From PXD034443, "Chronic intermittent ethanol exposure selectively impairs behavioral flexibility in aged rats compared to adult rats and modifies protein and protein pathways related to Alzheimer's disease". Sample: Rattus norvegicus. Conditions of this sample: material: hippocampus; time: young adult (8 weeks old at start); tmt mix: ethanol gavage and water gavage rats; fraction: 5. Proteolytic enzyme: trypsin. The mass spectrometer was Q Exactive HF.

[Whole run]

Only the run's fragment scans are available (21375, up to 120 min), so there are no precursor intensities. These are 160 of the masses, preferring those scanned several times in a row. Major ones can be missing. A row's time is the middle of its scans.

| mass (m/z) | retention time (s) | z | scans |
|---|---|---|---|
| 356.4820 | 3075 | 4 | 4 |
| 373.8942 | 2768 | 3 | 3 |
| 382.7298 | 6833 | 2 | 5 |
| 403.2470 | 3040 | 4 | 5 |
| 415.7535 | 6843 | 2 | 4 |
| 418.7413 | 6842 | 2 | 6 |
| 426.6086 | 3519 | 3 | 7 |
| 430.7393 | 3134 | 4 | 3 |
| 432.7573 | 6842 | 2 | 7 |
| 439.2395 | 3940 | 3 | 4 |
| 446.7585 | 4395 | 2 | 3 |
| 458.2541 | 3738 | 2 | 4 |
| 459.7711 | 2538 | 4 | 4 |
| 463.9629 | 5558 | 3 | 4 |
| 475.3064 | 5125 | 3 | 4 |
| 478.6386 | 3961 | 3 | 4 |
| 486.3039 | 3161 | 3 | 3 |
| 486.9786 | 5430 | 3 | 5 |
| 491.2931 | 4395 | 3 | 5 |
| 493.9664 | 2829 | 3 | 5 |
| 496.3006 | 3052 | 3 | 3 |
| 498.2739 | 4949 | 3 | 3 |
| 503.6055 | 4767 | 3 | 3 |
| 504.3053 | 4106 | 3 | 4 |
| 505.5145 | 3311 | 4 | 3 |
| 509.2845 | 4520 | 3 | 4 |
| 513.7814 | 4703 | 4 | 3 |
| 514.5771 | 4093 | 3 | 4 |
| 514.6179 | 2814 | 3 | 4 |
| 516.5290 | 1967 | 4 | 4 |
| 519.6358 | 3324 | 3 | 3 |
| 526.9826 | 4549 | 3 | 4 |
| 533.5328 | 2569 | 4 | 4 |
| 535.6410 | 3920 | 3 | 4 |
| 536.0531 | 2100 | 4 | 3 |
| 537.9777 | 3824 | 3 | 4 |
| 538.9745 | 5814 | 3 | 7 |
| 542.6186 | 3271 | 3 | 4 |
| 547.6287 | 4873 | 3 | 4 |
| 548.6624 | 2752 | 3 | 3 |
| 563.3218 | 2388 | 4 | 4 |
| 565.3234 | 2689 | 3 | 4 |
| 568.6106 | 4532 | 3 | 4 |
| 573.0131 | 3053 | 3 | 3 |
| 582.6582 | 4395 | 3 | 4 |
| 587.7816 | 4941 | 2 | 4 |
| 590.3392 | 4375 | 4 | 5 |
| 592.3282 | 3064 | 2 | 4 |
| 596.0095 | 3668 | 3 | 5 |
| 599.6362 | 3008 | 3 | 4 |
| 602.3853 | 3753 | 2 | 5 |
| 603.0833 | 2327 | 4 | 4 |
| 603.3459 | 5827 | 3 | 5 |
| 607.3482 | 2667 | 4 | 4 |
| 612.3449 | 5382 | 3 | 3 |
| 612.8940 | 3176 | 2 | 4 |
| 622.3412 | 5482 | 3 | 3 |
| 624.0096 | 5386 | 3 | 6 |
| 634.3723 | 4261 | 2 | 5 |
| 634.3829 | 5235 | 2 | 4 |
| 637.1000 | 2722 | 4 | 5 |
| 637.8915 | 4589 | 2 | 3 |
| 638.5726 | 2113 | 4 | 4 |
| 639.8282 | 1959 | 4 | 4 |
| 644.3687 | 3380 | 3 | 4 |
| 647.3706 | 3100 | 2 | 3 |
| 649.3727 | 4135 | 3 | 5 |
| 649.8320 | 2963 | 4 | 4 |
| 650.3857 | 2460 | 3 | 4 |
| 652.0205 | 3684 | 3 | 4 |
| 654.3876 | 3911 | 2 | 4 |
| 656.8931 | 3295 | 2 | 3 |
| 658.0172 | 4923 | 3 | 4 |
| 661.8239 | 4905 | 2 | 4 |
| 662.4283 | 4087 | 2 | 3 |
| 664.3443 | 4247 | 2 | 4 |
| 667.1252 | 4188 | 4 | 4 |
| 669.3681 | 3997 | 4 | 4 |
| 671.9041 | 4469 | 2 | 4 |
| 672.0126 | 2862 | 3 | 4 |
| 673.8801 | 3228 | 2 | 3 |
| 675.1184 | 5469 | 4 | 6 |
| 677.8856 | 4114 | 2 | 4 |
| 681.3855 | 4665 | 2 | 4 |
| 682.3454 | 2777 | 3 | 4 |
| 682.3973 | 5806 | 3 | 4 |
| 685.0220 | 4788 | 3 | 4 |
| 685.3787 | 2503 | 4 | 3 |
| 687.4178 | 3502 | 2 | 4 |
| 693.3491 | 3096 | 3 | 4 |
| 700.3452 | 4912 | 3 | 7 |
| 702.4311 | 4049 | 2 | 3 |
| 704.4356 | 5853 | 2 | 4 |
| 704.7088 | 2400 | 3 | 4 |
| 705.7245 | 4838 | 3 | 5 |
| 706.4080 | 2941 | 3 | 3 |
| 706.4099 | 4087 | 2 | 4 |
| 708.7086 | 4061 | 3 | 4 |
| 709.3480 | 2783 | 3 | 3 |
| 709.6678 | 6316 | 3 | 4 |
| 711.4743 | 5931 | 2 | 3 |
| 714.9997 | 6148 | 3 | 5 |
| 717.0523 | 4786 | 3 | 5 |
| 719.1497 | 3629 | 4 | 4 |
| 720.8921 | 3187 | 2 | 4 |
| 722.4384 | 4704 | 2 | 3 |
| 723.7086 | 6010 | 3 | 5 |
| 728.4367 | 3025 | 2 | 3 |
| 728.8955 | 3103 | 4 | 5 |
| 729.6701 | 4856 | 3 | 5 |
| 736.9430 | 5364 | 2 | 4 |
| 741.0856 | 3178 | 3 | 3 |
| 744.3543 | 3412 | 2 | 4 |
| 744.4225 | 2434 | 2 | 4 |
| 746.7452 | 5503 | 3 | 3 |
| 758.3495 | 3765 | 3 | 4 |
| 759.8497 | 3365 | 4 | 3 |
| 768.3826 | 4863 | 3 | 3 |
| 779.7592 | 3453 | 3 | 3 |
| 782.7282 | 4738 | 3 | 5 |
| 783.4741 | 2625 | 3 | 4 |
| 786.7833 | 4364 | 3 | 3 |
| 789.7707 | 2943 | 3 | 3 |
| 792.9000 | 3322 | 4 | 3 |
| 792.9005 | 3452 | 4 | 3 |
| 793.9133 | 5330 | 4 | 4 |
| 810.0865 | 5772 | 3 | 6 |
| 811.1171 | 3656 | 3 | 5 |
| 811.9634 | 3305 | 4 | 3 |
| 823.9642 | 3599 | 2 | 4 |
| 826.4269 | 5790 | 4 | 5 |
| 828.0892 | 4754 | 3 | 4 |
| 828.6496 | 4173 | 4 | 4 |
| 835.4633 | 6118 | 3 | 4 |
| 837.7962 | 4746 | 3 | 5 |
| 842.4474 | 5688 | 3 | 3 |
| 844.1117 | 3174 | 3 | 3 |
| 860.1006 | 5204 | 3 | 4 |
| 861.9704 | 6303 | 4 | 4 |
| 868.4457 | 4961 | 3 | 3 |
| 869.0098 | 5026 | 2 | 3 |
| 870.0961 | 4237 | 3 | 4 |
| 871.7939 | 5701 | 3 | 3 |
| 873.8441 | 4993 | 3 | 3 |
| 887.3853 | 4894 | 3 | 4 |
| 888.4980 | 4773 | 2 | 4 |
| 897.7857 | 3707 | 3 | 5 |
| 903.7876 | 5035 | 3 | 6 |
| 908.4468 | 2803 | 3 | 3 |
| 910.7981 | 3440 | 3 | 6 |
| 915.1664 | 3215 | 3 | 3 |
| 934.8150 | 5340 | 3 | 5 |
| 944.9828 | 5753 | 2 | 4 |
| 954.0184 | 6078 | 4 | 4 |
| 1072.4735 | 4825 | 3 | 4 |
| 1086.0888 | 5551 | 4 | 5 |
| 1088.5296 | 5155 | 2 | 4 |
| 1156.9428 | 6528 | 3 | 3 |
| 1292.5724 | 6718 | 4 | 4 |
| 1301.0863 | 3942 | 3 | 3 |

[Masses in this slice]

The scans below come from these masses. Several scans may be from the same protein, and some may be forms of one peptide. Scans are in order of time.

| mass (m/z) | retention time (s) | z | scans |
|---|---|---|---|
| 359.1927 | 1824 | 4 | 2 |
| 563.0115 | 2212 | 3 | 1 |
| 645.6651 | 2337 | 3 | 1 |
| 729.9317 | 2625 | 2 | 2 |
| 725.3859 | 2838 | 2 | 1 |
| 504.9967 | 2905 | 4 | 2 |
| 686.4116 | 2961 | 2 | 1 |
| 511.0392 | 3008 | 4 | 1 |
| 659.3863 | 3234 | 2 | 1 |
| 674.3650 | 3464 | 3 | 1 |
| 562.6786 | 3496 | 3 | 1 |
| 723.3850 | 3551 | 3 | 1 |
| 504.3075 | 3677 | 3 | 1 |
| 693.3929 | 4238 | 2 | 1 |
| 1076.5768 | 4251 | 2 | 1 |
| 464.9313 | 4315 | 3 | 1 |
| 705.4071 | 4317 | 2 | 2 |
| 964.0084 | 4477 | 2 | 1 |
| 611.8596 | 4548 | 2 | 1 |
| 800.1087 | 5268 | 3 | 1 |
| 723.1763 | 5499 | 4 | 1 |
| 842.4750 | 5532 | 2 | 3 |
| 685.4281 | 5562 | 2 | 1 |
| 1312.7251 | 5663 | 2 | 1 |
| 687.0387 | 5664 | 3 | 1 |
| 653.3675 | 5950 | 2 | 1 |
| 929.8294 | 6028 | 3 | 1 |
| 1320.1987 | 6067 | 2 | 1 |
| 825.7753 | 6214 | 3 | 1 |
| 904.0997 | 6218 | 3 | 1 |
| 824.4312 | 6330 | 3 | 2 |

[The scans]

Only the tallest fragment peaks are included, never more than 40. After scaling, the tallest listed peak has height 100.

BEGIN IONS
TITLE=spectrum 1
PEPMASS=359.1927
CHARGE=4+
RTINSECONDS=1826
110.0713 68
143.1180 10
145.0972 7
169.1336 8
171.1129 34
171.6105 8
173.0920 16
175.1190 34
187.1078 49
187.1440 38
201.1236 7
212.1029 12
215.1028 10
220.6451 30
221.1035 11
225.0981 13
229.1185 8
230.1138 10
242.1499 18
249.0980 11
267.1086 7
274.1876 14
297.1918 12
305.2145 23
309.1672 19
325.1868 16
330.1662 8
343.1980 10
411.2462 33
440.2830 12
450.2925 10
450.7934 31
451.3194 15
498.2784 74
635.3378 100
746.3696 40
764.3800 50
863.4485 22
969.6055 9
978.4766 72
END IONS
Putative IDs: not identified

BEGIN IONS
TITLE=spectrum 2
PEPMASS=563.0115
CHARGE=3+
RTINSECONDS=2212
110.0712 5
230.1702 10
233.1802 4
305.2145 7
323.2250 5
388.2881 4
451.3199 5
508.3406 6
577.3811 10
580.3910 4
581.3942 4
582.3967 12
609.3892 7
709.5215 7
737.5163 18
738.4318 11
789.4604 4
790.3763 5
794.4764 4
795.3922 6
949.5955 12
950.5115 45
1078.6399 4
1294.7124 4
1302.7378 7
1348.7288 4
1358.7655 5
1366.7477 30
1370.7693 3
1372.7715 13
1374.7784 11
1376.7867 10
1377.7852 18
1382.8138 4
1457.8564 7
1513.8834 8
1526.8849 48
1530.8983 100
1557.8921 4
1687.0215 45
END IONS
Putative IDs:
- [TMTpro]-K[TMTpro]PDETGK[TMTpro] | 0.99
Source protein: Zinc finger protein 638 (Zfp638, A0ABK0LYF2)
Fragment matches:
y1 451.3199
y2 508.3406
y3 609.3892
y4 738.4318
y6 950.5115
b1 737.5163
b3 949.5955
b4 1078.6399
a1 709.5215
prec 1687.0215
whole tag 305.2145

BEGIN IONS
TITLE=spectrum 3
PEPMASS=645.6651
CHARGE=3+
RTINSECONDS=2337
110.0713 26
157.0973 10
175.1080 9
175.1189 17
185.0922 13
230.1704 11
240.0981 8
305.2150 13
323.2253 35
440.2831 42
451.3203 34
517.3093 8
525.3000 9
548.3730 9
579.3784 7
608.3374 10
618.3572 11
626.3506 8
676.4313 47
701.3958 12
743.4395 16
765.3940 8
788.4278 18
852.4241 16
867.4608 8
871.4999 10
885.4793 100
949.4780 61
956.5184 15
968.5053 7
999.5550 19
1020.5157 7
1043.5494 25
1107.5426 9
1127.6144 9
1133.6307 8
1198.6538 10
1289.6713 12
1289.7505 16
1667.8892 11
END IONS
Putative IDs:
- [TMTpro]-TTYGTSAPSM[Oxidation]TSAALR | 0.99
Source protein: Aflatoxin B1 aldehyde reductase member 2 (Akr7a2, Q8CG45)
Fragment matches:
y1 175.1189
y5 517.3093
y6 618.3572
y7 765.3940
y8 852.4241
y9 949.4780
y10 1020.5157
y11 1107.5426
y7-CH4SO 701.3958
y8-CH4SO 788.4278
y9-CH4SO 885.4793
y10-CH4SO 956.5184
y11-CH4SO 1043.5494
b7-H2O 968.5053
whole tag 305.2150

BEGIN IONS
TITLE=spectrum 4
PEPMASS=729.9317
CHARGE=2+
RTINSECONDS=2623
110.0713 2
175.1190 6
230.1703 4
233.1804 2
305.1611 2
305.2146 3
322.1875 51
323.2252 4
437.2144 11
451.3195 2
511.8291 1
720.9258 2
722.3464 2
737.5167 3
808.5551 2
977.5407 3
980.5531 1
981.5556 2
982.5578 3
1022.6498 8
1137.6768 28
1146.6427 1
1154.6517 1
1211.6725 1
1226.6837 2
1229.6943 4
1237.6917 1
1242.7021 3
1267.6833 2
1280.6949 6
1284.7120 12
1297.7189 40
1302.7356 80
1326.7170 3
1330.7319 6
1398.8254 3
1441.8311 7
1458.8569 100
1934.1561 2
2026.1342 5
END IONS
Putative IDs:
- [TMTpro]-K[TMTpro]AVDDFR | 0.95
Source protein: V-type proton ATPase subunit C 1 (Atp6v1c1, Q5FVI6)
Fragment matches:
y1 175.1190
y2 322.1875
y3 437.2144
y6 722.3464
b1 737.5167
b2 808.5551
b4 1022.6498
b4²⁺ 511.8291
b5 1137.6768
y2-NH3 305.1611
prec-H2O²⁺ 720.9258
prec 1458.8569
whole tag 305.2146

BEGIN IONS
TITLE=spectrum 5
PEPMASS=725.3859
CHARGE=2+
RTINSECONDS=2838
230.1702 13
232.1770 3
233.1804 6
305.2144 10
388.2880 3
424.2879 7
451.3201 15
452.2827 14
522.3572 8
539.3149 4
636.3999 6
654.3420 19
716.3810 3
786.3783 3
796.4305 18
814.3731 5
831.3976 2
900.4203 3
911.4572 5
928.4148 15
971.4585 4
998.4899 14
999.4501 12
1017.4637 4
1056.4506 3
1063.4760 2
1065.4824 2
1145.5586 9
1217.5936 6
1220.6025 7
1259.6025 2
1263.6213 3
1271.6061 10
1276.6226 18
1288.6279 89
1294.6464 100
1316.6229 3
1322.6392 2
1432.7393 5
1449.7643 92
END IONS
Putative IDs:
- [TMTpro]-FSDC[Carbamidomethyl]NAK[TMTpro] | 0.99
Source protein: CD59 glycoprotein (Cd59, P27274)
Fragment matches:
y1 451.3201
y2 522.3572
y3 636.3999
y4 796.4305
y5 911.4572
y6 998.4899
b1 452.2827
b2 539.3149
b3 654.3420
b4 814.3731
b5 928.4148
b6 999.4501
a1 424.2879
a4 786.3783
a5 900.4203
a6 971.4585
prec-H2O²⁺ 716.3810
prec 1449.7643
whole tag 305.2144

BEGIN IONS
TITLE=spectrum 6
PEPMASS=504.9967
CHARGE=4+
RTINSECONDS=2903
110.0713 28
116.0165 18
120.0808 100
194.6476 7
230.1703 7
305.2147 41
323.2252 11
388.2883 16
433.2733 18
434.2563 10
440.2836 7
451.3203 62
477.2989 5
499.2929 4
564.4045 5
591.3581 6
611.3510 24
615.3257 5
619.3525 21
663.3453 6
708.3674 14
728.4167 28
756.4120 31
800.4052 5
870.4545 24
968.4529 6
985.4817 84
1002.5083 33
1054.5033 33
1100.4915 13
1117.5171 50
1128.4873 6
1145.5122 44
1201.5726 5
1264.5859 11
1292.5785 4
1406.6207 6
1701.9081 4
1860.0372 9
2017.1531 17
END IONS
Putative IDs:
- [TMTpro]-QWHNDC[Carbamidomethyl]FNC[Carbamidomethyl]K[TMTpro] | 0.99
Source protein: Four and a half LIM domains protein 2 (Fhl2, O35115)
Fragment matches:
y1 451.3203
y2 611.3510
b1 433.2733
b2 619.3525
b3 756.4120
b4 870.4545
b5 985.4817
b6 1145.5122
b7 1292.5785
b8 1406.6207
y3-NH3 708.3674
b5-NH3 968.4529
b6-NH3 1128.4873
a2 591.3581
a3 728.4167
a6 1117.5171
a7 1264.5859
imm(H) 110.0713
imm(F) 120.0808
whole tag 305.2147

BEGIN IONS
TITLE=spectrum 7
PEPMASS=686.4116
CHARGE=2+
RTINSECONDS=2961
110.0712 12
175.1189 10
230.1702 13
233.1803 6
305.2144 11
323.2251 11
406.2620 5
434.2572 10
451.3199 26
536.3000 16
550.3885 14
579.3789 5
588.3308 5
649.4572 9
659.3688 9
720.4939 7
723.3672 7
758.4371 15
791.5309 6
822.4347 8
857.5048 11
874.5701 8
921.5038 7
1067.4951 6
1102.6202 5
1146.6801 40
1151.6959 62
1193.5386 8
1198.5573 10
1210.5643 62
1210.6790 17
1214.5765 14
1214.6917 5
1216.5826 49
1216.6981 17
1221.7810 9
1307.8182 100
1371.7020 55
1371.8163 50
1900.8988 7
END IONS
Putative IDs:
- [TMTpro]-EM[Oxidation]AAVVK[TMTpro] | 0.90
Source protein: Aspartate aminotransferase, mitochondrial (Got2, P00507)
Fragment matches:
y1 451.3199
y2 550.3885
y3 649.4572
y4 720.4939
y5 791.5309
b1 434.2572
b4 723.3672
b5 822.4347
b6 921.5038
y6-CH4SO 874.5701
b3-CH4SO 588.3308
b4-CH4SO 659.3688
b5-CH4SO 758.4371
b6-CH4SO 857.5048
a1 406.2620
prec 1371.8163
whole tag 305.2144

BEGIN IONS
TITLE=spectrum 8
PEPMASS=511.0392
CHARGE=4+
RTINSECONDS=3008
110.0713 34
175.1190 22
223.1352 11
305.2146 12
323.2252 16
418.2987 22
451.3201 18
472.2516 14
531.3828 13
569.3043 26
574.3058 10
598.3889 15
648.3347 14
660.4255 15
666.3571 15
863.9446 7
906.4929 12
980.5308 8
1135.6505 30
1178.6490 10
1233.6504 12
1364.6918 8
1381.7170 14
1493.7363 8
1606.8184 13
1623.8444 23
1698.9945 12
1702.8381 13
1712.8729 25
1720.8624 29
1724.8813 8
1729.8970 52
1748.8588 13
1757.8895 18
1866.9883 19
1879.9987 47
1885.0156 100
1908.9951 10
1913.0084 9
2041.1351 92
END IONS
Putative IDs:
- [TMTpro]-ILEMDK[TMTpro]EENRR | 0.99
Source protein: RNA demethylase ALKBH5 (Alkbh5, D3ZKD3)
Fragment matches:
y1 175.1190
y3²⁺ 223.1352
y4 574.3058
y6 1135.6505
y8 1381.7170
y10 1623.8444
b1 418.2987
b2 531.3828
b3 660.4255
b5 906.4929
y7-NH3 1233.6504
y8-NH3 1364.6918
y9-NH3 1493.7363
y10-NH3 1606.8184
prec 2041.1351
whole tag 305.2146

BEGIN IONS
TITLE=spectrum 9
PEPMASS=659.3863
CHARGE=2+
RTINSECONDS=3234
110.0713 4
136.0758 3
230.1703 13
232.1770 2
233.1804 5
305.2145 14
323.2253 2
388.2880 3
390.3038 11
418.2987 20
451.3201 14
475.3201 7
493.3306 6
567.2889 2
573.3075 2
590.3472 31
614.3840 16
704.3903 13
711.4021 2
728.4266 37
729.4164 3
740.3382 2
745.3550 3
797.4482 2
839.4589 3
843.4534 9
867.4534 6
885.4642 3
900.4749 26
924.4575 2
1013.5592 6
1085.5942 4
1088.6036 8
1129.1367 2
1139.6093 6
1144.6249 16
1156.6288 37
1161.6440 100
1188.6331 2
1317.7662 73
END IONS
Putative IDs: not identified

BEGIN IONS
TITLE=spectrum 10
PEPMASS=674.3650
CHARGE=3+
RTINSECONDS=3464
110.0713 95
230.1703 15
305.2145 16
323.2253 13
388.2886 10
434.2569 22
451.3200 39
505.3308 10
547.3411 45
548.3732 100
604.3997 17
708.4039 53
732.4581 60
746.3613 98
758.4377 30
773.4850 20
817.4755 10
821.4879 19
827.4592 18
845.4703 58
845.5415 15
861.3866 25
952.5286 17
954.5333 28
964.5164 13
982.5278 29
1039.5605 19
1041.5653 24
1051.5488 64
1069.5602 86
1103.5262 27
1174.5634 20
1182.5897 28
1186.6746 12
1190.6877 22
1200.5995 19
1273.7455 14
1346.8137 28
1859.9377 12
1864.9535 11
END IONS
Putative IDs:
- [TMTpro]-ELPNSHSMIC[Carbamidomethyl]PK[TMTpro] | 0.99
Source protein: Neuronal tyrosine-phosphorylated phosphoinositide-3-kinase adaptor 1 (Nyap1, D3ZDP7)
Fragment matches:
y1 451.3200
y2 548.3732
y3 708.4039
y4 821.4879
y5 952.5286
y6 1039.5605
b1 434.2569
b2 547.3411
b4 758.4377
b5 845.4703
b6 982.5278
b7 1069.5602
b8 1200.5995
b5-H2O 827.4592
b6-H2O 964.5164
b7-H2O 1051.5488
b8-H2O 1182.5897
a5 817.4755
a6 954.5333
a7 1041.5653
imm(H) 110.0713
whole tag 305.2145

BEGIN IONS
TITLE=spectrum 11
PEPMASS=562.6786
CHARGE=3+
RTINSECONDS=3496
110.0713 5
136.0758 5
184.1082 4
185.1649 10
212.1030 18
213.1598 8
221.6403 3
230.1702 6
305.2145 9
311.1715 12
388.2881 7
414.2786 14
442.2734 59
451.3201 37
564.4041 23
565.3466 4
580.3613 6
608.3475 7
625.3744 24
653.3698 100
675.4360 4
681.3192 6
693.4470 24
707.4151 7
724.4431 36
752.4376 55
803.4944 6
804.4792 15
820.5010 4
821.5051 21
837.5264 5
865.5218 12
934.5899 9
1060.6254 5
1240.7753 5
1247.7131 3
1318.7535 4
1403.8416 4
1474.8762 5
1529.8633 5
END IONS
Putative IDs:
- [TMTpro]-HPNVIQELK[TMTpro] | 0.99
Source protein: Metal transporter CNNM2 (Cnnm2, Q5U2P1)
Fragment matches:
y1 451.3201
y2 564.4041
y3 693.4470
y4 821.5051
y5 934.5899
b1 442.2734
b1²⁺ 221.6403
b3 653.3698
b4 752.4376
b5 865.5218
y3-H2O 675.4360
y4-H2O 803.4944
y4-NH3 804.4792
y7-H2O²⁺ 565.3466
a1 414.2786
a3 625.3744
a4 724.4431
a5 837.5264
internal PN-CO 184.1082
internal VI-CO 185.1649
internal PN 212.1030
internal VI 213.1598
internal PNV 311.1715
imm(H) 110.0713
whole tag 305.2145

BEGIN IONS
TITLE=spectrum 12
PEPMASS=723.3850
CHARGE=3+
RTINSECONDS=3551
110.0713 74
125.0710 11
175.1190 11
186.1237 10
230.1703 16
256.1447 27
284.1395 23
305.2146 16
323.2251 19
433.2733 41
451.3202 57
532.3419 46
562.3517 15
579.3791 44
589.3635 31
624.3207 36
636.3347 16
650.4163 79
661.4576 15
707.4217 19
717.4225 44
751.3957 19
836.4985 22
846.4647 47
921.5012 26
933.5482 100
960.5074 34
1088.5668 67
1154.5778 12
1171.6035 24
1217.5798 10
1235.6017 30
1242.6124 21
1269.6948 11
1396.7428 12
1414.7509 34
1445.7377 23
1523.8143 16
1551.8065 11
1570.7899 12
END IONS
Putative IDs:
- [TMTpro]-QVGQENQM[Oxidation]PWAQK[TMTpro] | 0.99
Source protein: Maleylacetoacetate isomerase (Gstz1, P57113)
Fragment matches:
y1 451.3202
y2 579.3791
y3 650.4163
y4 836.4985
y5 933.5482
b1 433.2733
b2 532.3419
b3 589.3635
b4 717.4225
b5 846.4647
b6 960.5074
b7 1088.5668
b8 1235.6017
y2-NH3 562.3517
b8-CH4SO 1171.6035
internal PW-CO 256.1447
internal PW 284.1395
whole tag 305.2146

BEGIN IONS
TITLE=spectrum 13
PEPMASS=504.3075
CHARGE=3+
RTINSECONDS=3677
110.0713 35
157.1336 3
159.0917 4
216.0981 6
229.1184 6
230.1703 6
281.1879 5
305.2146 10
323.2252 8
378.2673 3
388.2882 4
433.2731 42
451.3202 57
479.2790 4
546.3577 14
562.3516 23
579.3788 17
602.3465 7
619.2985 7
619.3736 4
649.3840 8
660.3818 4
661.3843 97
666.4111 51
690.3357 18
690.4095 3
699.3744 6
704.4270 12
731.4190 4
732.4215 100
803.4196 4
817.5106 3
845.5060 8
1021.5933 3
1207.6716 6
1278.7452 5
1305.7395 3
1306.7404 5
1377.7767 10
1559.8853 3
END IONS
Putative IDs:
- [TMTpro]-QLDAISQK[TMTpro] | 0.99
Source protein: Brefeldin A-inhibited guanine nucleotide-exchange protein 1 (Arfgef1, D4A631)
Fragment matches:
y1 451.3202
y2 579.3788
y3 666.4111
b1 433.2731
b2 546.3577
b3 661.3843
b4 732.4215
b5 845.5060
y2-NH3 562.3516
y3-NH3 649.3840
a4 704.4270
a5 817.5106
internal SQ 216.0981
internal LD 229.1184
whole tag 305.2146

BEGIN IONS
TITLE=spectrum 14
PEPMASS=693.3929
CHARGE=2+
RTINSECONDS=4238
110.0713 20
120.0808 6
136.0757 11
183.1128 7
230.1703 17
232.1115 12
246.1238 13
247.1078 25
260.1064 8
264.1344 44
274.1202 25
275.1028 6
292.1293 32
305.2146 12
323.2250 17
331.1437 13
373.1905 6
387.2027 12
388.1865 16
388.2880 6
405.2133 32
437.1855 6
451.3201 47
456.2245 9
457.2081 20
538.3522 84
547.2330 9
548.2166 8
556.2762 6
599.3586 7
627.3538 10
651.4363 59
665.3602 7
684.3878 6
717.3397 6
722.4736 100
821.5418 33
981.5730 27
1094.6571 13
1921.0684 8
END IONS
Putative IDs:
- QYLC[Carbamidomethyl]VALSK[TMTpro] | 0.99
Source protein: Brefeldin A-inhibited guanine nucleotide-exchange protein 1 (Arfgef1, D4A631) (or a close relative)
Fragment matches:
y1 451.3201
y2 538.3522
y3 651.4363
y4 722.4736
y5 821.5418
y6 981.5730
y7 1094.6571
b2 292.1293
b3 405.2133
b2-H2O 274.1202
b2-NH3 275.1028
b3-H2O 387.2027
b3-NH3 388.1865
b4-H2O 547.2330
b4-NH3 548.2166
b6-H2O 717.3397
a2 264.1344
prec-H2O²⁺ 684.3878
internal C[Carbamidomethyl]V-CO 232.1115
internal C[Carbamidomethyl]V 260.1064
internal C[Carbamidomethyl]VA 331.1437
internal LC[Carbamidomethyl]V 373.1905
internal YLC[Carbamidomethyl] 437.1855
imm(Y) 136.0757
whole tag 305.2146

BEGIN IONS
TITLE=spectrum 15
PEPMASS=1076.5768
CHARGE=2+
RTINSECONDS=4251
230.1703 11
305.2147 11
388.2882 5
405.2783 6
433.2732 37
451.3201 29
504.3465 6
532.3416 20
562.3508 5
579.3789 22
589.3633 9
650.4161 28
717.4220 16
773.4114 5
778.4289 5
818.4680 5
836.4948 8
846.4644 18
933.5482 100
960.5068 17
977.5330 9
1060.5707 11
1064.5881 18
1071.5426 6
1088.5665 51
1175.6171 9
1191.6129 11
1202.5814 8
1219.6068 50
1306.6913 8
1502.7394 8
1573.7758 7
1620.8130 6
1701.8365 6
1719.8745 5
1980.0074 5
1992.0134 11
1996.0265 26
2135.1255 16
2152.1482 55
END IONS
Relative to scan 12, the neutral mass is about 15.99 Da lighter. The peaks in common include that scan's b5, b6, b7, y1, y2, y3, y4 and y5. Moved by the same mass: scan 12's b8 to 1219.6068.
Putative IDs:
- [TMTpro]-QVGQENQMPWAQK[TMTpro] | 0.99
Source protein: Maleylacetoacetate isomerase (Gstz1, P57113)
Fragment matches:
y1 451.3201
y2 579.3789
y3 650.4161
y4 836.4948
y5 933.5482
y6 1064.5881
y8 1306.6913
y11 1620.8130
y12 1719.8745
b1 433.2732
b2 532.3416
b3 589.3633
b4 717.4220
b5 846.4644
b6 960.5068
b7 1088.5665
b8 1219.6068
b10 1502.7394
b11 1573.7758
b12 1701.8365
y2-NH3 562.3508
y7-NH3 1175.6171
b7-NH3 1071.5426
b8-NH3 1202.5814
a1 405.2783
a2 504.3465
a5 818.4680
a7 1060.5707
a8 1191.6129
prec 2152.1482
whole tag 305.2147

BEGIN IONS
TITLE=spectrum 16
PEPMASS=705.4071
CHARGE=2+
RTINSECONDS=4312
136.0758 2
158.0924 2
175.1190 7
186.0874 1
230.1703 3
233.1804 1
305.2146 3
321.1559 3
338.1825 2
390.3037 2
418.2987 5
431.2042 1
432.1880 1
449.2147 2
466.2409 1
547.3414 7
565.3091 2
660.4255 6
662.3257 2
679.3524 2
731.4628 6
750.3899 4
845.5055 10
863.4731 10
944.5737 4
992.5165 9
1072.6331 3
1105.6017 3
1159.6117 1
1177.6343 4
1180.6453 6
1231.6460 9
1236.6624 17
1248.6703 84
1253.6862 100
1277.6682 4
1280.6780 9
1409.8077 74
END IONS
Putative IDs:
- [TMTpro]-LEIANVQYR | 0.99
Source protein: CD59 glycoprotein (Cd59, P27274)
Fragment matches:
y1 175.1190
y2 338.1825
y3 466.2409
y4 565.3091
y5 679.3524
y6 750.3899
y7 863.4731
y8 992.5165
b1 418.2987
b2 547.3414
b3 660.4255
b4 731.4628
b5 845.5055
b6 944.5737
b7 1072.6331
y1-NH3 158.0924
y2-NH3 321.1559
y3-NH3 449.2147
y5-NH3 662.3257
a1 390.3037
prec 1409.8077
imm(Y) 136.0758
whole tag 305.2146

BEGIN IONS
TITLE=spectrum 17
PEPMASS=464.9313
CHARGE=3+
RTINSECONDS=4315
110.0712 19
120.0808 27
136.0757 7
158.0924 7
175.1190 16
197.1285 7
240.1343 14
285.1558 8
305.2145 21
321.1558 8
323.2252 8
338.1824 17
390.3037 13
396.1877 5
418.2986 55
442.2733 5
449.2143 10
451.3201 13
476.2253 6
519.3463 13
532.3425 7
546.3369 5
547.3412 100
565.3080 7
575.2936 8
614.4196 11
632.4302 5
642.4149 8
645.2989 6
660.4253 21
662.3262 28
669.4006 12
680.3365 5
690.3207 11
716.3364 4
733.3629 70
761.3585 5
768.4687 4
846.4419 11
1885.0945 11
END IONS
Relative to scan 16, the neutral mass is about 17.03 Da lighter. The peaks in common include scan 16's b1, b2, b3, y1, y2 and y4. Moved by the same mass: scan 16's y5 to 662.3262, y6 to 733.3629, y7 to 846.4419.
Putative IDs:
- [TMTpro]-LEIAN[Ammonia-loss]VQYR | 0.75
Source protein: CD59 glycoprotein (Cd59, P27274), if the peptide is right
Fragment matches:
y1 175.1190
y2 338.1824
y4 565.3080
y5 662.3262
y6 733.3629
y7 846.4419
b1 418.2986
b2 547.3412
b3 660.4253
y1-NH3 158.0924
y2-NH3 321.1558
y3-NH3 449.2143
y5-NH3 645.2989
y6-NH3 716.3364
b3-H2O 642.4149
a1 390.3037
a2 519.3463
a3 632.4302
internal AN[Ammonia-loss]VQ 396.1877
imm(Y) 136.0757
whole tag 305.2145

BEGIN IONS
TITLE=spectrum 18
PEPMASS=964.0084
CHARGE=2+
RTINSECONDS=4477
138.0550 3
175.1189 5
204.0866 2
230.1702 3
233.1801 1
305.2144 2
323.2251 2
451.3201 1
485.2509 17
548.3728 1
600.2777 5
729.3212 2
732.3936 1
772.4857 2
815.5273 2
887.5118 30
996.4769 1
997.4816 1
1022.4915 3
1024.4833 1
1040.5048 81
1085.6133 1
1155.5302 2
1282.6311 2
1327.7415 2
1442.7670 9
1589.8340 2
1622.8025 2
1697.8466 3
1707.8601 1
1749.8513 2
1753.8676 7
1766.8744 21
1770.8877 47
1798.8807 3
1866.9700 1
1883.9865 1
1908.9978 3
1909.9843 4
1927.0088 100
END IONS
Putative IDs: unassigned

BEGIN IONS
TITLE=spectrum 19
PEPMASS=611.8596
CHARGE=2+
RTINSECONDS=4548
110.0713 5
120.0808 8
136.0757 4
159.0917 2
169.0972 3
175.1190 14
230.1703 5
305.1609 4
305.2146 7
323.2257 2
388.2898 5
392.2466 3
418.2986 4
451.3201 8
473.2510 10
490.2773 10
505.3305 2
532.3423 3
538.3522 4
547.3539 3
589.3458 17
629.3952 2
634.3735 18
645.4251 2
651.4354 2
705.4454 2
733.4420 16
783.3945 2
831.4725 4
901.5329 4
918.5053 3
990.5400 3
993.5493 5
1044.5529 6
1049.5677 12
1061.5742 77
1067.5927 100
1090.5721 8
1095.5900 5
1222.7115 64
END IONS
Putative IDs:
- [TMTpro]-SLEVPAFR | 0.99
Source protein: Diacylglycerol kinase theta (Dgkq, D3ZEY4)
Fragment matches:
y1 175.1190
y4 490.2773
y5 589.3458
y7 831.4725
b1 392.2466
b2 505.3305
b3 634.3735
b4 733.4420
b6 901.5329
y2-NH3 305.1609
y4-NH3 473.2510
a4 705.4454
prec 1222.7115
imm(F) 120.0808
whole tag 305.2146

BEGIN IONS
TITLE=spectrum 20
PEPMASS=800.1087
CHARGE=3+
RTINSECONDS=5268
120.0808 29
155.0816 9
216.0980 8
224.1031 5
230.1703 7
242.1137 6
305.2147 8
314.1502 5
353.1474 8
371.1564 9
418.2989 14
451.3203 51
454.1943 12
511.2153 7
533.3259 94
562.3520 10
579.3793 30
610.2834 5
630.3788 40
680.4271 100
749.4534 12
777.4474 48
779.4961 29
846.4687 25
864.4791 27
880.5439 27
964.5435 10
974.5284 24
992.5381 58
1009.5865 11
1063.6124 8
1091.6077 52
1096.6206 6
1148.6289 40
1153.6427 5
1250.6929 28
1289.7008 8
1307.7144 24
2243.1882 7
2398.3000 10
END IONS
Putative IDs:
- [TMTpro]-LDPFSQVGPGSETVTQK[TMTpro] | 0.99
Source protein: Zinc finger protein 638 (Zfp638, A0ABK0LYF2)
Fragment matches:
y1 451.3203
y2 579.3793
y3 680.4271
y4 779.4961
y5 880.5439
y6 1009.5865
y7 1096.6206
y8 1153.6427
y9 1250.6929
y10 1307.7144
b1 418.2989
b2 533.3259
b3 630.3788
b4 777.4474
b5 864.4791
b6 992.5381
b7 1091.6077
b8 1148.6289
y2-NH3 562.3520
y10-H2O 1289.7008
b5-H2O 846.4687
b6-H2O 974.5284
a4 749.4534
a6 964.5435
a7 1063.6124
prec 2398.3000
internal GP 155.0816
internal SQ 216.0980
internal PGS-H2O 224.1031
internal PGS 242.1137
internal PGSE 371.1564
imm(F) 120.0808
whole tag 305.2147

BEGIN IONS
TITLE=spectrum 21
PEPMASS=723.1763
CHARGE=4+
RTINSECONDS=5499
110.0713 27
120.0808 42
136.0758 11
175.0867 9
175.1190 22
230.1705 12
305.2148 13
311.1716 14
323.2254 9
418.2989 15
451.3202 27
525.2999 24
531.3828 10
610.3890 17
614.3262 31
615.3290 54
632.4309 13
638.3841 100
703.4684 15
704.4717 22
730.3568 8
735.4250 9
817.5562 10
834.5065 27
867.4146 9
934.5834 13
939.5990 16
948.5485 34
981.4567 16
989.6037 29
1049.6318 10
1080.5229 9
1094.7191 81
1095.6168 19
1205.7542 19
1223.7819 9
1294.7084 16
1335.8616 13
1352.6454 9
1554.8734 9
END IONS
Putative IDs:
- [TMTpro]-YGLPVNFQAM[Oxidation]LLQPNK[TMTpro]K[TMTpro] | 0.99
Source protein: V-type proton ATPase subunit C 1 (Atp6v1c1, Q5FVI6)
Fragment matches:
y1 451.3202
y4 1094.7191
y6 1335.8616
b2 525.2999
b3 638.3841
b5 834.5065
b6 948.5485
b7 1095.6168
b9 1294.7084
y5-NH3 1205.7542
a3 610.3890
internal PVN 311.1716
imm(F) 120.0808
imm(Y) 136.0758
whole tag 305.2148

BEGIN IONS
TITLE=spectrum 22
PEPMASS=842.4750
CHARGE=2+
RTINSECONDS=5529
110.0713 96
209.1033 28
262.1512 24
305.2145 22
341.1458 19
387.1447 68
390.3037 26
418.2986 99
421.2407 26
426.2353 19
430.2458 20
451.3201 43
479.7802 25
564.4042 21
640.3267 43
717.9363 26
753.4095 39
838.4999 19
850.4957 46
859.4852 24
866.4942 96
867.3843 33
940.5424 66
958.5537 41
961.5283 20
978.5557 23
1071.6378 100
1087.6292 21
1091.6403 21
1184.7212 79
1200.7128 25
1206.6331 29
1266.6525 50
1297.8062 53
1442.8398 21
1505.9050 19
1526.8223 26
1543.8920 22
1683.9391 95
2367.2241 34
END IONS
Putative IDs:
- [TMTpro]-IPEQSVLLLHAC[Carbamidomethyl] | 0.99
Source protein: Aspartate aminotransferase, mitochondrial (Got2, P00507)
Fragment matches:
y3 387.1447
y11 1266.6525
b1 418.2986
b5 859.4852
b6 958.5537
b7 1071.6378
b8 1184.7212
b9 1297.8062
b10²⁺ 717.9363
b11 1505.9050
b6-H2O 940.5424
a1 390.3037
prec 1683.9391
internal HA 209.1033
imm(H) 110.0713
whole tag 305.2145

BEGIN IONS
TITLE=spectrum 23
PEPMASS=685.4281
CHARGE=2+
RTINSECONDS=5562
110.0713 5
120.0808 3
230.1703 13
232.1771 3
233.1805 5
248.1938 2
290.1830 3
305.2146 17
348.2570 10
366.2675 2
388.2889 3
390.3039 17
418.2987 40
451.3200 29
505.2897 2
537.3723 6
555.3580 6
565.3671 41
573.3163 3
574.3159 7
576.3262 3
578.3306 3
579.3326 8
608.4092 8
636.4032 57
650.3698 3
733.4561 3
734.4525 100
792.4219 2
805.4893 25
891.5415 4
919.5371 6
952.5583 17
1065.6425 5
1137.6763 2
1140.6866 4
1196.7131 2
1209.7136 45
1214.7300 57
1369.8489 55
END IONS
Putative IDs: no peptide assigned

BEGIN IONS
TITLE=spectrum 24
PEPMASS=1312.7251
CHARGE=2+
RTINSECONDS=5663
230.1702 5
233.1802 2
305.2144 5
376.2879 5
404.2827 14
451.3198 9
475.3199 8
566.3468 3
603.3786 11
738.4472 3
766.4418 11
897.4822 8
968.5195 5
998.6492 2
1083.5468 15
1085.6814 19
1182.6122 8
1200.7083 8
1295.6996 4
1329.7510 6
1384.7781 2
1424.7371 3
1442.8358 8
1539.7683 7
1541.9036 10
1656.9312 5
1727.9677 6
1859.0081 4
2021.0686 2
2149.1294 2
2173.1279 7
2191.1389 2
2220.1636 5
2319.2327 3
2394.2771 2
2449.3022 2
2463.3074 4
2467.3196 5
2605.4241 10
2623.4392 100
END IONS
Putative IDs:
- [TMTpro]-VAQYMADVLEDSK[TMTpro]DK[TMTpro] | 0.99
Source protein: V-type proton ATPase subunit C 1 (Atp6v1c1, Q5FVI6)
Fragment matches:
y1 451.3198
y2 566.3468
y3 998.6492
y4 1085.6814
y5 1200.7083
y6 1329.7510
y7 1442.8358
y8 1541.9036
y9 1656.9312
y10 1727.9677
y11 1859.0081
b1 404.2827
b2 475.3199
b3 603.3786
b4 766.4418
b5 897.4822
b6 968.5195
b7 1083.5468
b8 1182.6122
b9 1295.6996
b10 1424.7371
b11 1539.7683
a1 376.2879
a4 738.4472
whole tag 305.2144

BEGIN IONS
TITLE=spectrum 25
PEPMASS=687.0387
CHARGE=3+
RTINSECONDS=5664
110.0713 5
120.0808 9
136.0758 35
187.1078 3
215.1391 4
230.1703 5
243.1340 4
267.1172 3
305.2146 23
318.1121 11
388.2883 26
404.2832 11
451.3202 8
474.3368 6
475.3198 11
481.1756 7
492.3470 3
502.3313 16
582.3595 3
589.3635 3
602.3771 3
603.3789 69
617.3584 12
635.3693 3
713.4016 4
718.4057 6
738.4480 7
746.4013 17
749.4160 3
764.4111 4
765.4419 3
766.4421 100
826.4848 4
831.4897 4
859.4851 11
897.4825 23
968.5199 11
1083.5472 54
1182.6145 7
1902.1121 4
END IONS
Relative to scan 24, this peptide measures about 565.34 Da lighter. The peaks in common include that scan's b2, b3, b4, b5, b6, b7, b8 and y1. Shifted by that mass: scan 24's y5 to 635.3693 (y3 here), y6 to 764.4111 (y4 here).
Putative IDs:
- [TMTpro]-VAQYMADVLEDS[Dehydrated]K[TMTpro] | 0.75
- [TMTpro]-VAQYMADVLED[Dehydrated]SK[TMTpro] | 0.10
Source protein: V-type proton ATPase subunit C 1 (Atp6v1c1, Q5FVI6)
Fragment matches (top candidate):
y1 451.3202
y3 635.3693
y4 764.4111
b1 404.2832
b2 475.3198
b3 603.3789
b4 766.4421
b5 897.4825
b6 968.5199
b7 1083.5472
b8 1182.6145
y2-H2O 502.3313
y3-H2O 617.3584
y4-H2O 746.4013
y5-H2O 859.4851
b4-NH3 749.4160
a4 738.4480
internal LE-CO 215.1391
internal LE 243.1340
internal MAD 318.1121
internal YMAD 481.1756
imm(Y) 136.0758
whole tag 305.2146

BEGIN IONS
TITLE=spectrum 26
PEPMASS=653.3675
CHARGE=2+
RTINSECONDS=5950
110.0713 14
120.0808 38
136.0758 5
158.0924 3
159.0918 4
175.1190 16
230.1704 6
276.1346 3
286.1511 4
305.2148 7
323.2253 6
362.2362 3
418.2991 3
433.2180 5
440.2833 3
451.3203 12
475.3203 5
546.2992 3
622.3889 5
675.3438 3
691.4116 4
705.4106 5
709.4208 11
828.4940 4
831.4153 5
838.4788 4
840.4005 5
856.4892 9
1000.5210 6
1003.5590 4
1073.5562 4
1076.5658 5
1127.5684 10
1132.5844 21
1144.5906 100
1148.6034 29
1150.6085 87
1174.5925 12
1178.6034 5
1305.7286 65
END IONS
Putative IDs:
- [TMTpro]-GIFSFFQR | 0.99
Source protein: Cordon-bleu WH2 repeat protein-like 1 (Cobll1, A0ABK0LX00)
Fragment matches:
y1 175.1190
y6 831.4153
b1 362.2362
b2 475.3203
b3 622.3889
b4 709.4208
b5 856.4892
b6 1003.5590
y1-NH3 158.0924
y2-NH3 286.1511
y3-NH3 433.2180
b4-H2O 691.4116
b5-H2O 838.4788
a5 828.4940
prec 1305.7286
imm(F) 120.0808
whole tag 305.2148

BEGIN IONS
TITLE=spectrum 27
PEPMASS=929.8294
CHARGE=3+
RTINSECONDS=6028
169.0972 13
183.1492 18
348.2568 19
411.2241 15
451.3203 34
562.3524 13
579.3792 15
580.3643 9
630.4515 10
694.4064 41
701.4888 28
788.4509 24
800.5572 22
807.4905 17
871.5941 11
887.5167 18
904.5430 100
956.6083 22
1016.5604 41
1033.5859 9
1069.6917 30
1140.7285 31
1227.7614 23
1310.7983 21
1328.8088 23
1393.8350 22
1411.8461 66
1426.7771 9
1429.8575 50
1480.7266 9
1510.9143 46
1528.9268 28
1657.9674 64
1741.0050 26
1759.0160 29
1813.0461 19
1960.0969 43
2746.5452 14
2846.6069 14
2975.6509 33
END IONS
Putative IDs:
- [TMTpro]-LVLAVASDSFPAC[Carbamidomethyl]DTENLEK[TMTpro] | 0.85
Source protein: Zinc finger, DBF-type containing 2 (Zdbf2, D4A582)
Fragment matches:
y1 451.3203
y2 580.3643
y4 807.4905
y10 1480.7266
b3 630.4515
b4 701.4888
b5 800.5572
b6 871.5941
y2-H2O 562.3524

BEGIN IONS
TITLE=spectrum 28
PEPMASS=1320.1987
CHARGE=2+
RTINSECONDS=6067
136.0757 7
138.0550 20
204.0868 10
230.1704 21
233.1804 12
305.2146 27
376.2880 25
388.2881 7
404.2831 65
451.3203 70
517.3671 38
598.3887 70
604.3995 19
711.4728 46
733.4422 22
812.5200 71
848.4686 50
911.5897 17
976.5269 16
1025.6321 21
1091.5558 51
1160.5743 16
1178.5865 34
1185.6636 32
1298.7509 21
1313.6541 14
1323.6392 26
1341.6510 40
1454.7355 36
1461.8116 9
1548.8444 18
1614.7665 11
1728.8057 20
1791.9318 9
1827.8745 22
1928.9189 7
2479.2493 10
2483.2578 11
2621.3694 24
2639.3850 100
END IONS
Putative IDs:
- [TMTpro]-VLSEDQDSYLC[Carbamidomethyl]NVTLFK[TMTpro] | 0.99
Source protein: V-type proton ATPase subunit C 1 (Atp6v1c1, Q5FVI6)
Fragment matches:
y1 451.3203
y2 598.3887
y3 711.4728
y4 812.5200
y5 911.5897
y6 1025.6321
y7 1185.6636
y8 1298.7509
y9 1461.8116
y10 1548.8444
y12 1791.9318
b1 404.2831
b2 517.3671
b3 604.3995
b4 733.4422
b5 848.4686
b6 976.5269
b7 1091.5558
b8 1178.5865
b9 1341.6510
b10 1454.7355
b11 1614.7665
b12 1728.8057
b13 1827.8745
b14 1928.9189
b8-H2O 1160.5743
b9-H2O 1323.6392
a1 376.2880
a9 1313.6541
prec 2639.3850
imm(Y) 136.0757
whole tag 305.2146

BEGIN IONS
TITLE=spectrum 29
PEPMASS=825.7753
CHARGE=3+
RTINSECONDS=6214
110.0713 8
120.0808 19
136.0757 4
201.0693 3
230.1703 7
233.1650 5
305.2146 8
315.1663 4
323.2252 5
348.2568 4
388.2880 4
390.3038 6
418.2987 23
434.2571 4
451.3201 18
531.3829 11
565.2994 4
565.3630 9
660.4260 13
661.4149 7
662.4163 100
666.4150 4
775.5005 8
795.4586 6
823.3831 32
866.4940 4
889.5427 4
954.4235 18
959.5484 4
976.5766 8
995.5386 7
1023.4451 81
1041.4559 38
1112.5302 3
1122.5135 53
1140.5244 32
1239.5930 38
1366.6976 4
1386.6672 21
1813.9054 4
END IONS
Putative IDs:
- [TMTpro]-EMEEMSVVFISNLPNK[TMTpro] | 0.99
Source protein: Zinc finger protein 638 (Zfp638, A0ABK0LYF2)
Fragment matches:
y1 451.3201
y2 565.3630
y3 662.4163
y4 775.5005
y5 889.5427
y6 976.5766
b1 434.2571
b2 565.2994
b4 823.3831
b5 954.4235
b6 1041.4559
b7 1140.5244
b8 1239.5930
b9 1386.6672
b13 1813.9054
y6-NH3 959.5484
b6-H2O 1023.4451
b7-H2O 1122.5135
a7 1112.5302
internal ISN 315.1663
imm(F) 120.0808
whole tag 305.2146

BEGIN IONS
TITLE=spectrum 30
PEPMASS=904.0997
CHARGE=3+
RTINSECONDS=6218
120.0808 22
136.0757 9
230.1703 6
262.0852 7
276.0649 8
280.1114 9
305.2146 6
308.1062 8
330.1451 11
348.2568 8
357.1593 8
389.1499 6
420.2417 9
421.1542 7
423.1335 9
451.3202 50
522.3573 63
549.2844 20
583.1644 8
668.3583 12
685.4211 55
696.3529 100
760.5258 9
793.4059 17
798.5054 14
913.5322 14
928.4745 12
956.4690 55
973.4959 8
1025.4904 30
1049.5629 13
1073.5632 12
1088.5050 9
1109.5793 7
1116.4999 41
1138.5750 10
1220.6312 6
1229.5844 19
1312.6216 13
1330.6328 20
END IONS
Putative IDs:
- [TMTpro]-DEFPYC[Carbamidomethyl]LTC[Carbamidomethyl]FC[Carbamidomethyl]DLYAK[TMTpro] | 0.99
Source protein: Four and a half LIM domains protein 2 (Fhl2, O35115)
Fragment matches:
y1 451.3202
y2 522.3573
y3 685.4211
y4 798.5054
y5 913.5322
y6 1073.5632
y7 1220.6312
b1 420.2417
b2 549.2844
b3 696.3529
b4 793.4059
b5 956.4690
b6 1116.4999
b7 1229.5844
b8 1330.6328
b8-H2O 1312.6216
a3 668.3583
a5 928.4745
a6 1088.5050
internal TC[Carbamidomethyl] 262.0852
internal C[Carbamidomethyl]D 276.0649
internal C[Carbamidomethyl]F-CO 280.1114
internal C[Carbamidomethyl]F 308.1062
internal C[Carbamidomethyl]DL 389.1499
internal PYC[Carbamidomethyl] 421.1542
internal FC[Carbamidomethyl]D 423.1335
internal C[Carbamidomethyl]FC[Carbamidomethyl]D 583.1644
imm(F) 120.0808
imm(Y) 136.0757
whole tag 305.2146

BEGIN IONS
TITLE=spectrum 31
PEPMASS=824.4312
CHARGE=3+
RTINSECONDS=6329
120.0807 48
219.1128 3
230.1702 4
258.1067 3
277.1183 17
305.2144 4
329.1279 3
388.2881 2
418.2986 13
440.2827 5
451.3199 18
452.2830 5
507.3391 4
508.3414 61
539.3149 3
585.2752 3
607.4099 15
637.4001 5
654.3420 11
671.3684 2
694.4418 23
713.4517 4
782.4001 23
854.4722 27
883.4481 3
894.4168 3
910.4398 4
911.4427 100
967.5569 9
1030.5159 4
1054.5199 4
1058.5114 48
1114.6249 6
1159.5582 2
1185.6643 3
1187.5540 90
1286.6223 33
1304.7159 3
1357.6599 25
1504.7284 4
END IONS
Putative IDs:
- [TMTpro]-FSDQEFEVAFLC[Carbamidomethyl]SVGK[TMTpro] | 0.99
Source protein: GDP-Man:Man(3)GlcNAc(2)-PP-Dol alpha-1,2-mannosyltransferase (Alg11, A6IW88)
Fragment matches:
y1 451.3199
y2 508.3414
y3 607.4099
y4 694.4418
y5 854.4722
y6 967.5569
y7 1114.6249
y8 1185.6643
b1 452.2830
b2 539.3149
b3 654.3420
b4 782.4001
b5 911.4427
b6 1058.5114
b7 1187.5540
b8 1286.6223
b9 1357.6599
b10 1504.7284
b5-NH3 894.4168
a5 883.4481
a6 1030.5159
a7 1159.5582
internal AF 219.1128
internal QE 258.1067
internal EF 277.1183
imm(F) 120.0807
whole tag 305.2144

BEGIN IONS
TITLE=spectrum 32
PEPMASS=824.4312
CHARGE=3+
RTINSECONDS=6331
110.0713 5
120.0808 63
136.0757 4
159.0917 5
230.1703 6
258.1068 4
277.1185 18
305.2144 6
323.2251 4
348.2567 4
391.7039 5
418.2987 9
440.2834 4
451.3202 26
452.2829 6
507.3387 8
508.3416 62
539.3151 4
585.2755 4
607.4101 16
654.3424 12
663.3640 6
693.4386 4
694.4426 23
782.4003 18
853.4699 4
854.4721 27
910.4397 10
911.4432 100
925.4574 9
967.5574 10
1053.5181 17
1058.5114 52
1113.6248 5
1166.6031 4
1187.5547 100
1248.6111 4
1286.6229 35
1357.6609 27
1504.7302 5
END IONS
The same precursor as scan 31 and at about the same time. Recurring here: that scan's b9, b10, y1, y2, y3, y4, y5 and y6.
Putative IDs:
- [TMTpro]-FSDQEFEVAFLC[Carbamidomethyl]SVGK[TMTpro] | 0.99
Source protein: GDP-Man:Man(3)GlcNAc(2)-PP-Dol alpha-1,2-mannosyltransferase (Alg11, A6IW88)
Fragment matches:
y1 451.3202
y2 508.3416
y3 607.4101
y4 694.4426
y5 854.4721
y6 967.5574
b1 452.2829
b2 539.3151
b3 654.3424
b4 782.4003
b5 911.4432
b6 1058.5114
b7 1187.5547
b8 1286.6229
b9 1357.6609
b10 1504.7302
internal QE 258.1068
internal EF 277.1185
imm(F) 120.0808
whole tag 305.2144

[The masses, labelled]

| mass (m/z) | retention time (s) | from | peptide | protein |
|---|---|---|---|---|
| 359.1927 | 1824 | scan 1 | unknown | - |
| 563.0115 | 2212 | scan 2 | [TMTpro]-K[TMTpro]PDETGK[TMTpro] | Zfp638 |
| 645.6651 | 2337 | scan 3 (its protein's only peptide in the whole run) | [TMTpro]-TTYGTSAPSM[Oxidation]TSAALR | Akr7a2 (rests on one peptide) |
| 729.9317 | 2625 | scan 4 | [TMTpro]-K[TMTpro]AVDDFR | Atp6v1c1 |
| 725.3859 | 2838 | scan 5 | [TMTpro]-FSDC[Carbamidomethyl]NAK[TMTpro] | Cd59 |
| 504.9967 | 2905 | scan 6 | [TMTpro]-QWHNDC[Carbamidomethyl]FNC[Carbamidomethyl]K[TMTpro] | Fhl2 |
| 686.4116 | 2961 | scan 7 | [TMTpro]-EM[Oxidation]AAVVK[TMTpro] | Got2 |
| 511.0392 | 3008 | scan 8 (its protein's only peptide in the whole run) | [TMTpro]-ILEMDK[TMTpro]EENRR | Alkbh5 (rests on one peptide) |
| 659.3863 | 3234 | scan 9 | unknown | - |
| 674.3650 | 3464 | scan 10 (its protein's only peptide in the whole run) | [TMTpro]-ELPNSHSMIC[Carbamidomethyl]PK[TMTpro] | Nyap1 (rests on one peptide) |
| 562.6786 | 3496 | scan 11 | [TMTpro]-HPNVIQELK[TMTpro] | Cnnm2 |
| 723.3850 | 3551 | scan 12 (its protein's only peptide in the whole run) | [TMTpro]-QVGQENQM[Oxidation]PWAQK[TMTpro] | Gstz1 (rests on one peptide) |
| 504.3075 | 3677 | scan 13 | [TMTpro]-QLDAISQK[TMTpro] | Arfgef1 |
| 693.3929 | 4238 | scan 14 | QYLC[Carbamidomethyl]VALSK[TMTpro] | Arfgef1 (or a close relative) |
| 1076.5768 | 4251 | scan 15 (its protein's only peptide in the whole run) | [TMTpro]-QVGQENQMPWAQK[TMTpro] | Gstz1 (rests on one peptide) |
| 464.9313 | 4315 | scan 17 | [TMTpro]-LEIAN[Ammonia-loss]VQYR (uncertain) | Cd59, if the peptide is right |
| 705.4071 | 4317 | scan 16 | [TMTpro]-LEIANVQYR | Cd59 |
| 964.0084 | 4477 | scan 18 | unknown | - |
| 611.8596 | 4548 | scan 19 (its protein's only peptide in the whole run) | [TMTpro]-SLEVPAFR | Dgkq (rests on one peptide) |
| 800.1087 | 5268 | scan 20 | [TMTpro]-LDPFSQVGPGSETVTQK[TMTpro] | Zfp638 |
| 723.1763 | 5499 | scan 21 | [TMTpro]-YGLPVNFQAM[Oxidation]LLQPNK[TMTpro]K[TMTpro] | Atp6v1c1 |
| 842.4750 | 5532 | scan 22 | [TMTpro]-IPEQSVLLLHAC[Carbamidomethyl] | Got2 |
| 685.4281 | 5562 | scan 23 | unknown | - |
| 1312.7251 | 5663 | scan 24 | [TMTpro]-VAQYMADVLEDSK[TMTpro]DK[TMTpro] | Atp6v1c1 |
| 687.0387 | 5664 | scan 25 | [TMTpro]-VAQYMADVLEDS[Dehydrated]K[TMTpro] (site uncertain) | Atp6v1c1 |
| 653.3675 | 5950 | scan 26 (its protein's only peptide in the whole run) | [TMTpro]-GIFSFFQR | Cobll1 (rests on one peptide) |
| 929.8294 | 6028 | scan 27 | [TMTpro]-LVLAVASDSFPAC[Carbamidomethyl]DTENLEK[TMTpro] | Zdbf2 |
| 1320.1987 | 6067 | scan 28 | [TMTpro]-VLSEDQDSYLC[Carbamidomethyl]NVTLFK[TMTpro] | Atp6v1c1 |
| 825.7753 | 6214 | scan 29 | [TMTpro]-EMEEMSVVFISNLPNK[TMTpro] | Zfp638 |
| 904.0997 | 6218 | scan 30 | [TMTpro]-DEFPYC[Carbamidomethyl]LTC[Carbamidomethyl]FC[Carbamidomethyl]DLYAK[TMTpro] | Fhl2 |
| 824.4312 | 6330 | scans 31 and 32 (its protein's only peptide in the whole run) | [TMTpro]-FSDQEFEVAFLC[Carbamidomethyl]SVGK[TMTpro] | Alg11 (rests on one peptide) |

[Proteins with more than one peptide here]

- Scans 2, 20 and 29: 3 peptides of Zinc finger protein 638 (Zfp638, A0ABK0LYF2). These scans cover residues 992-1007, 1462-1468 and 1896-1912 of its 2017 residues.
- Scans 4, 21, 24, 25 and 28: 5 peptides of V-type proton ATPase subunit C 1 (Atp6v1c1, Q5FVI6). These scans cover residues 72-86, 215-238 and 310-326 of its 382 residues.
- Scans 5 and 16: 2 peptides of CD59 glycoprotein (Cd59, P27274). These scans cover residues 64-70 and 76-84 of its 126 residues. Scan 17 may belong here too.
- Scans 6 and 30: 2 peptides of Four and a half LIM domains protein 2 (Fhl2, O35115). These scans cover residues 204-219 and 243-252 of its 279 residues.
- Scans 7 and 22: 2 peptides of Aspartate aminotransferase, mitochondrial (Got2, P00507). These scans cover residues 201-212 and 228-234 of its 430 residues.
- Scans 13 and 14: 2 peptides of Brefeldin A-inhibited guanine nucleotide-exchange protein 1 (Arfgef1, D4A631). These scans cover residues 480-488 and 1558-1565 of its 1846 residues. 1 of the peptides could also come from a close relative.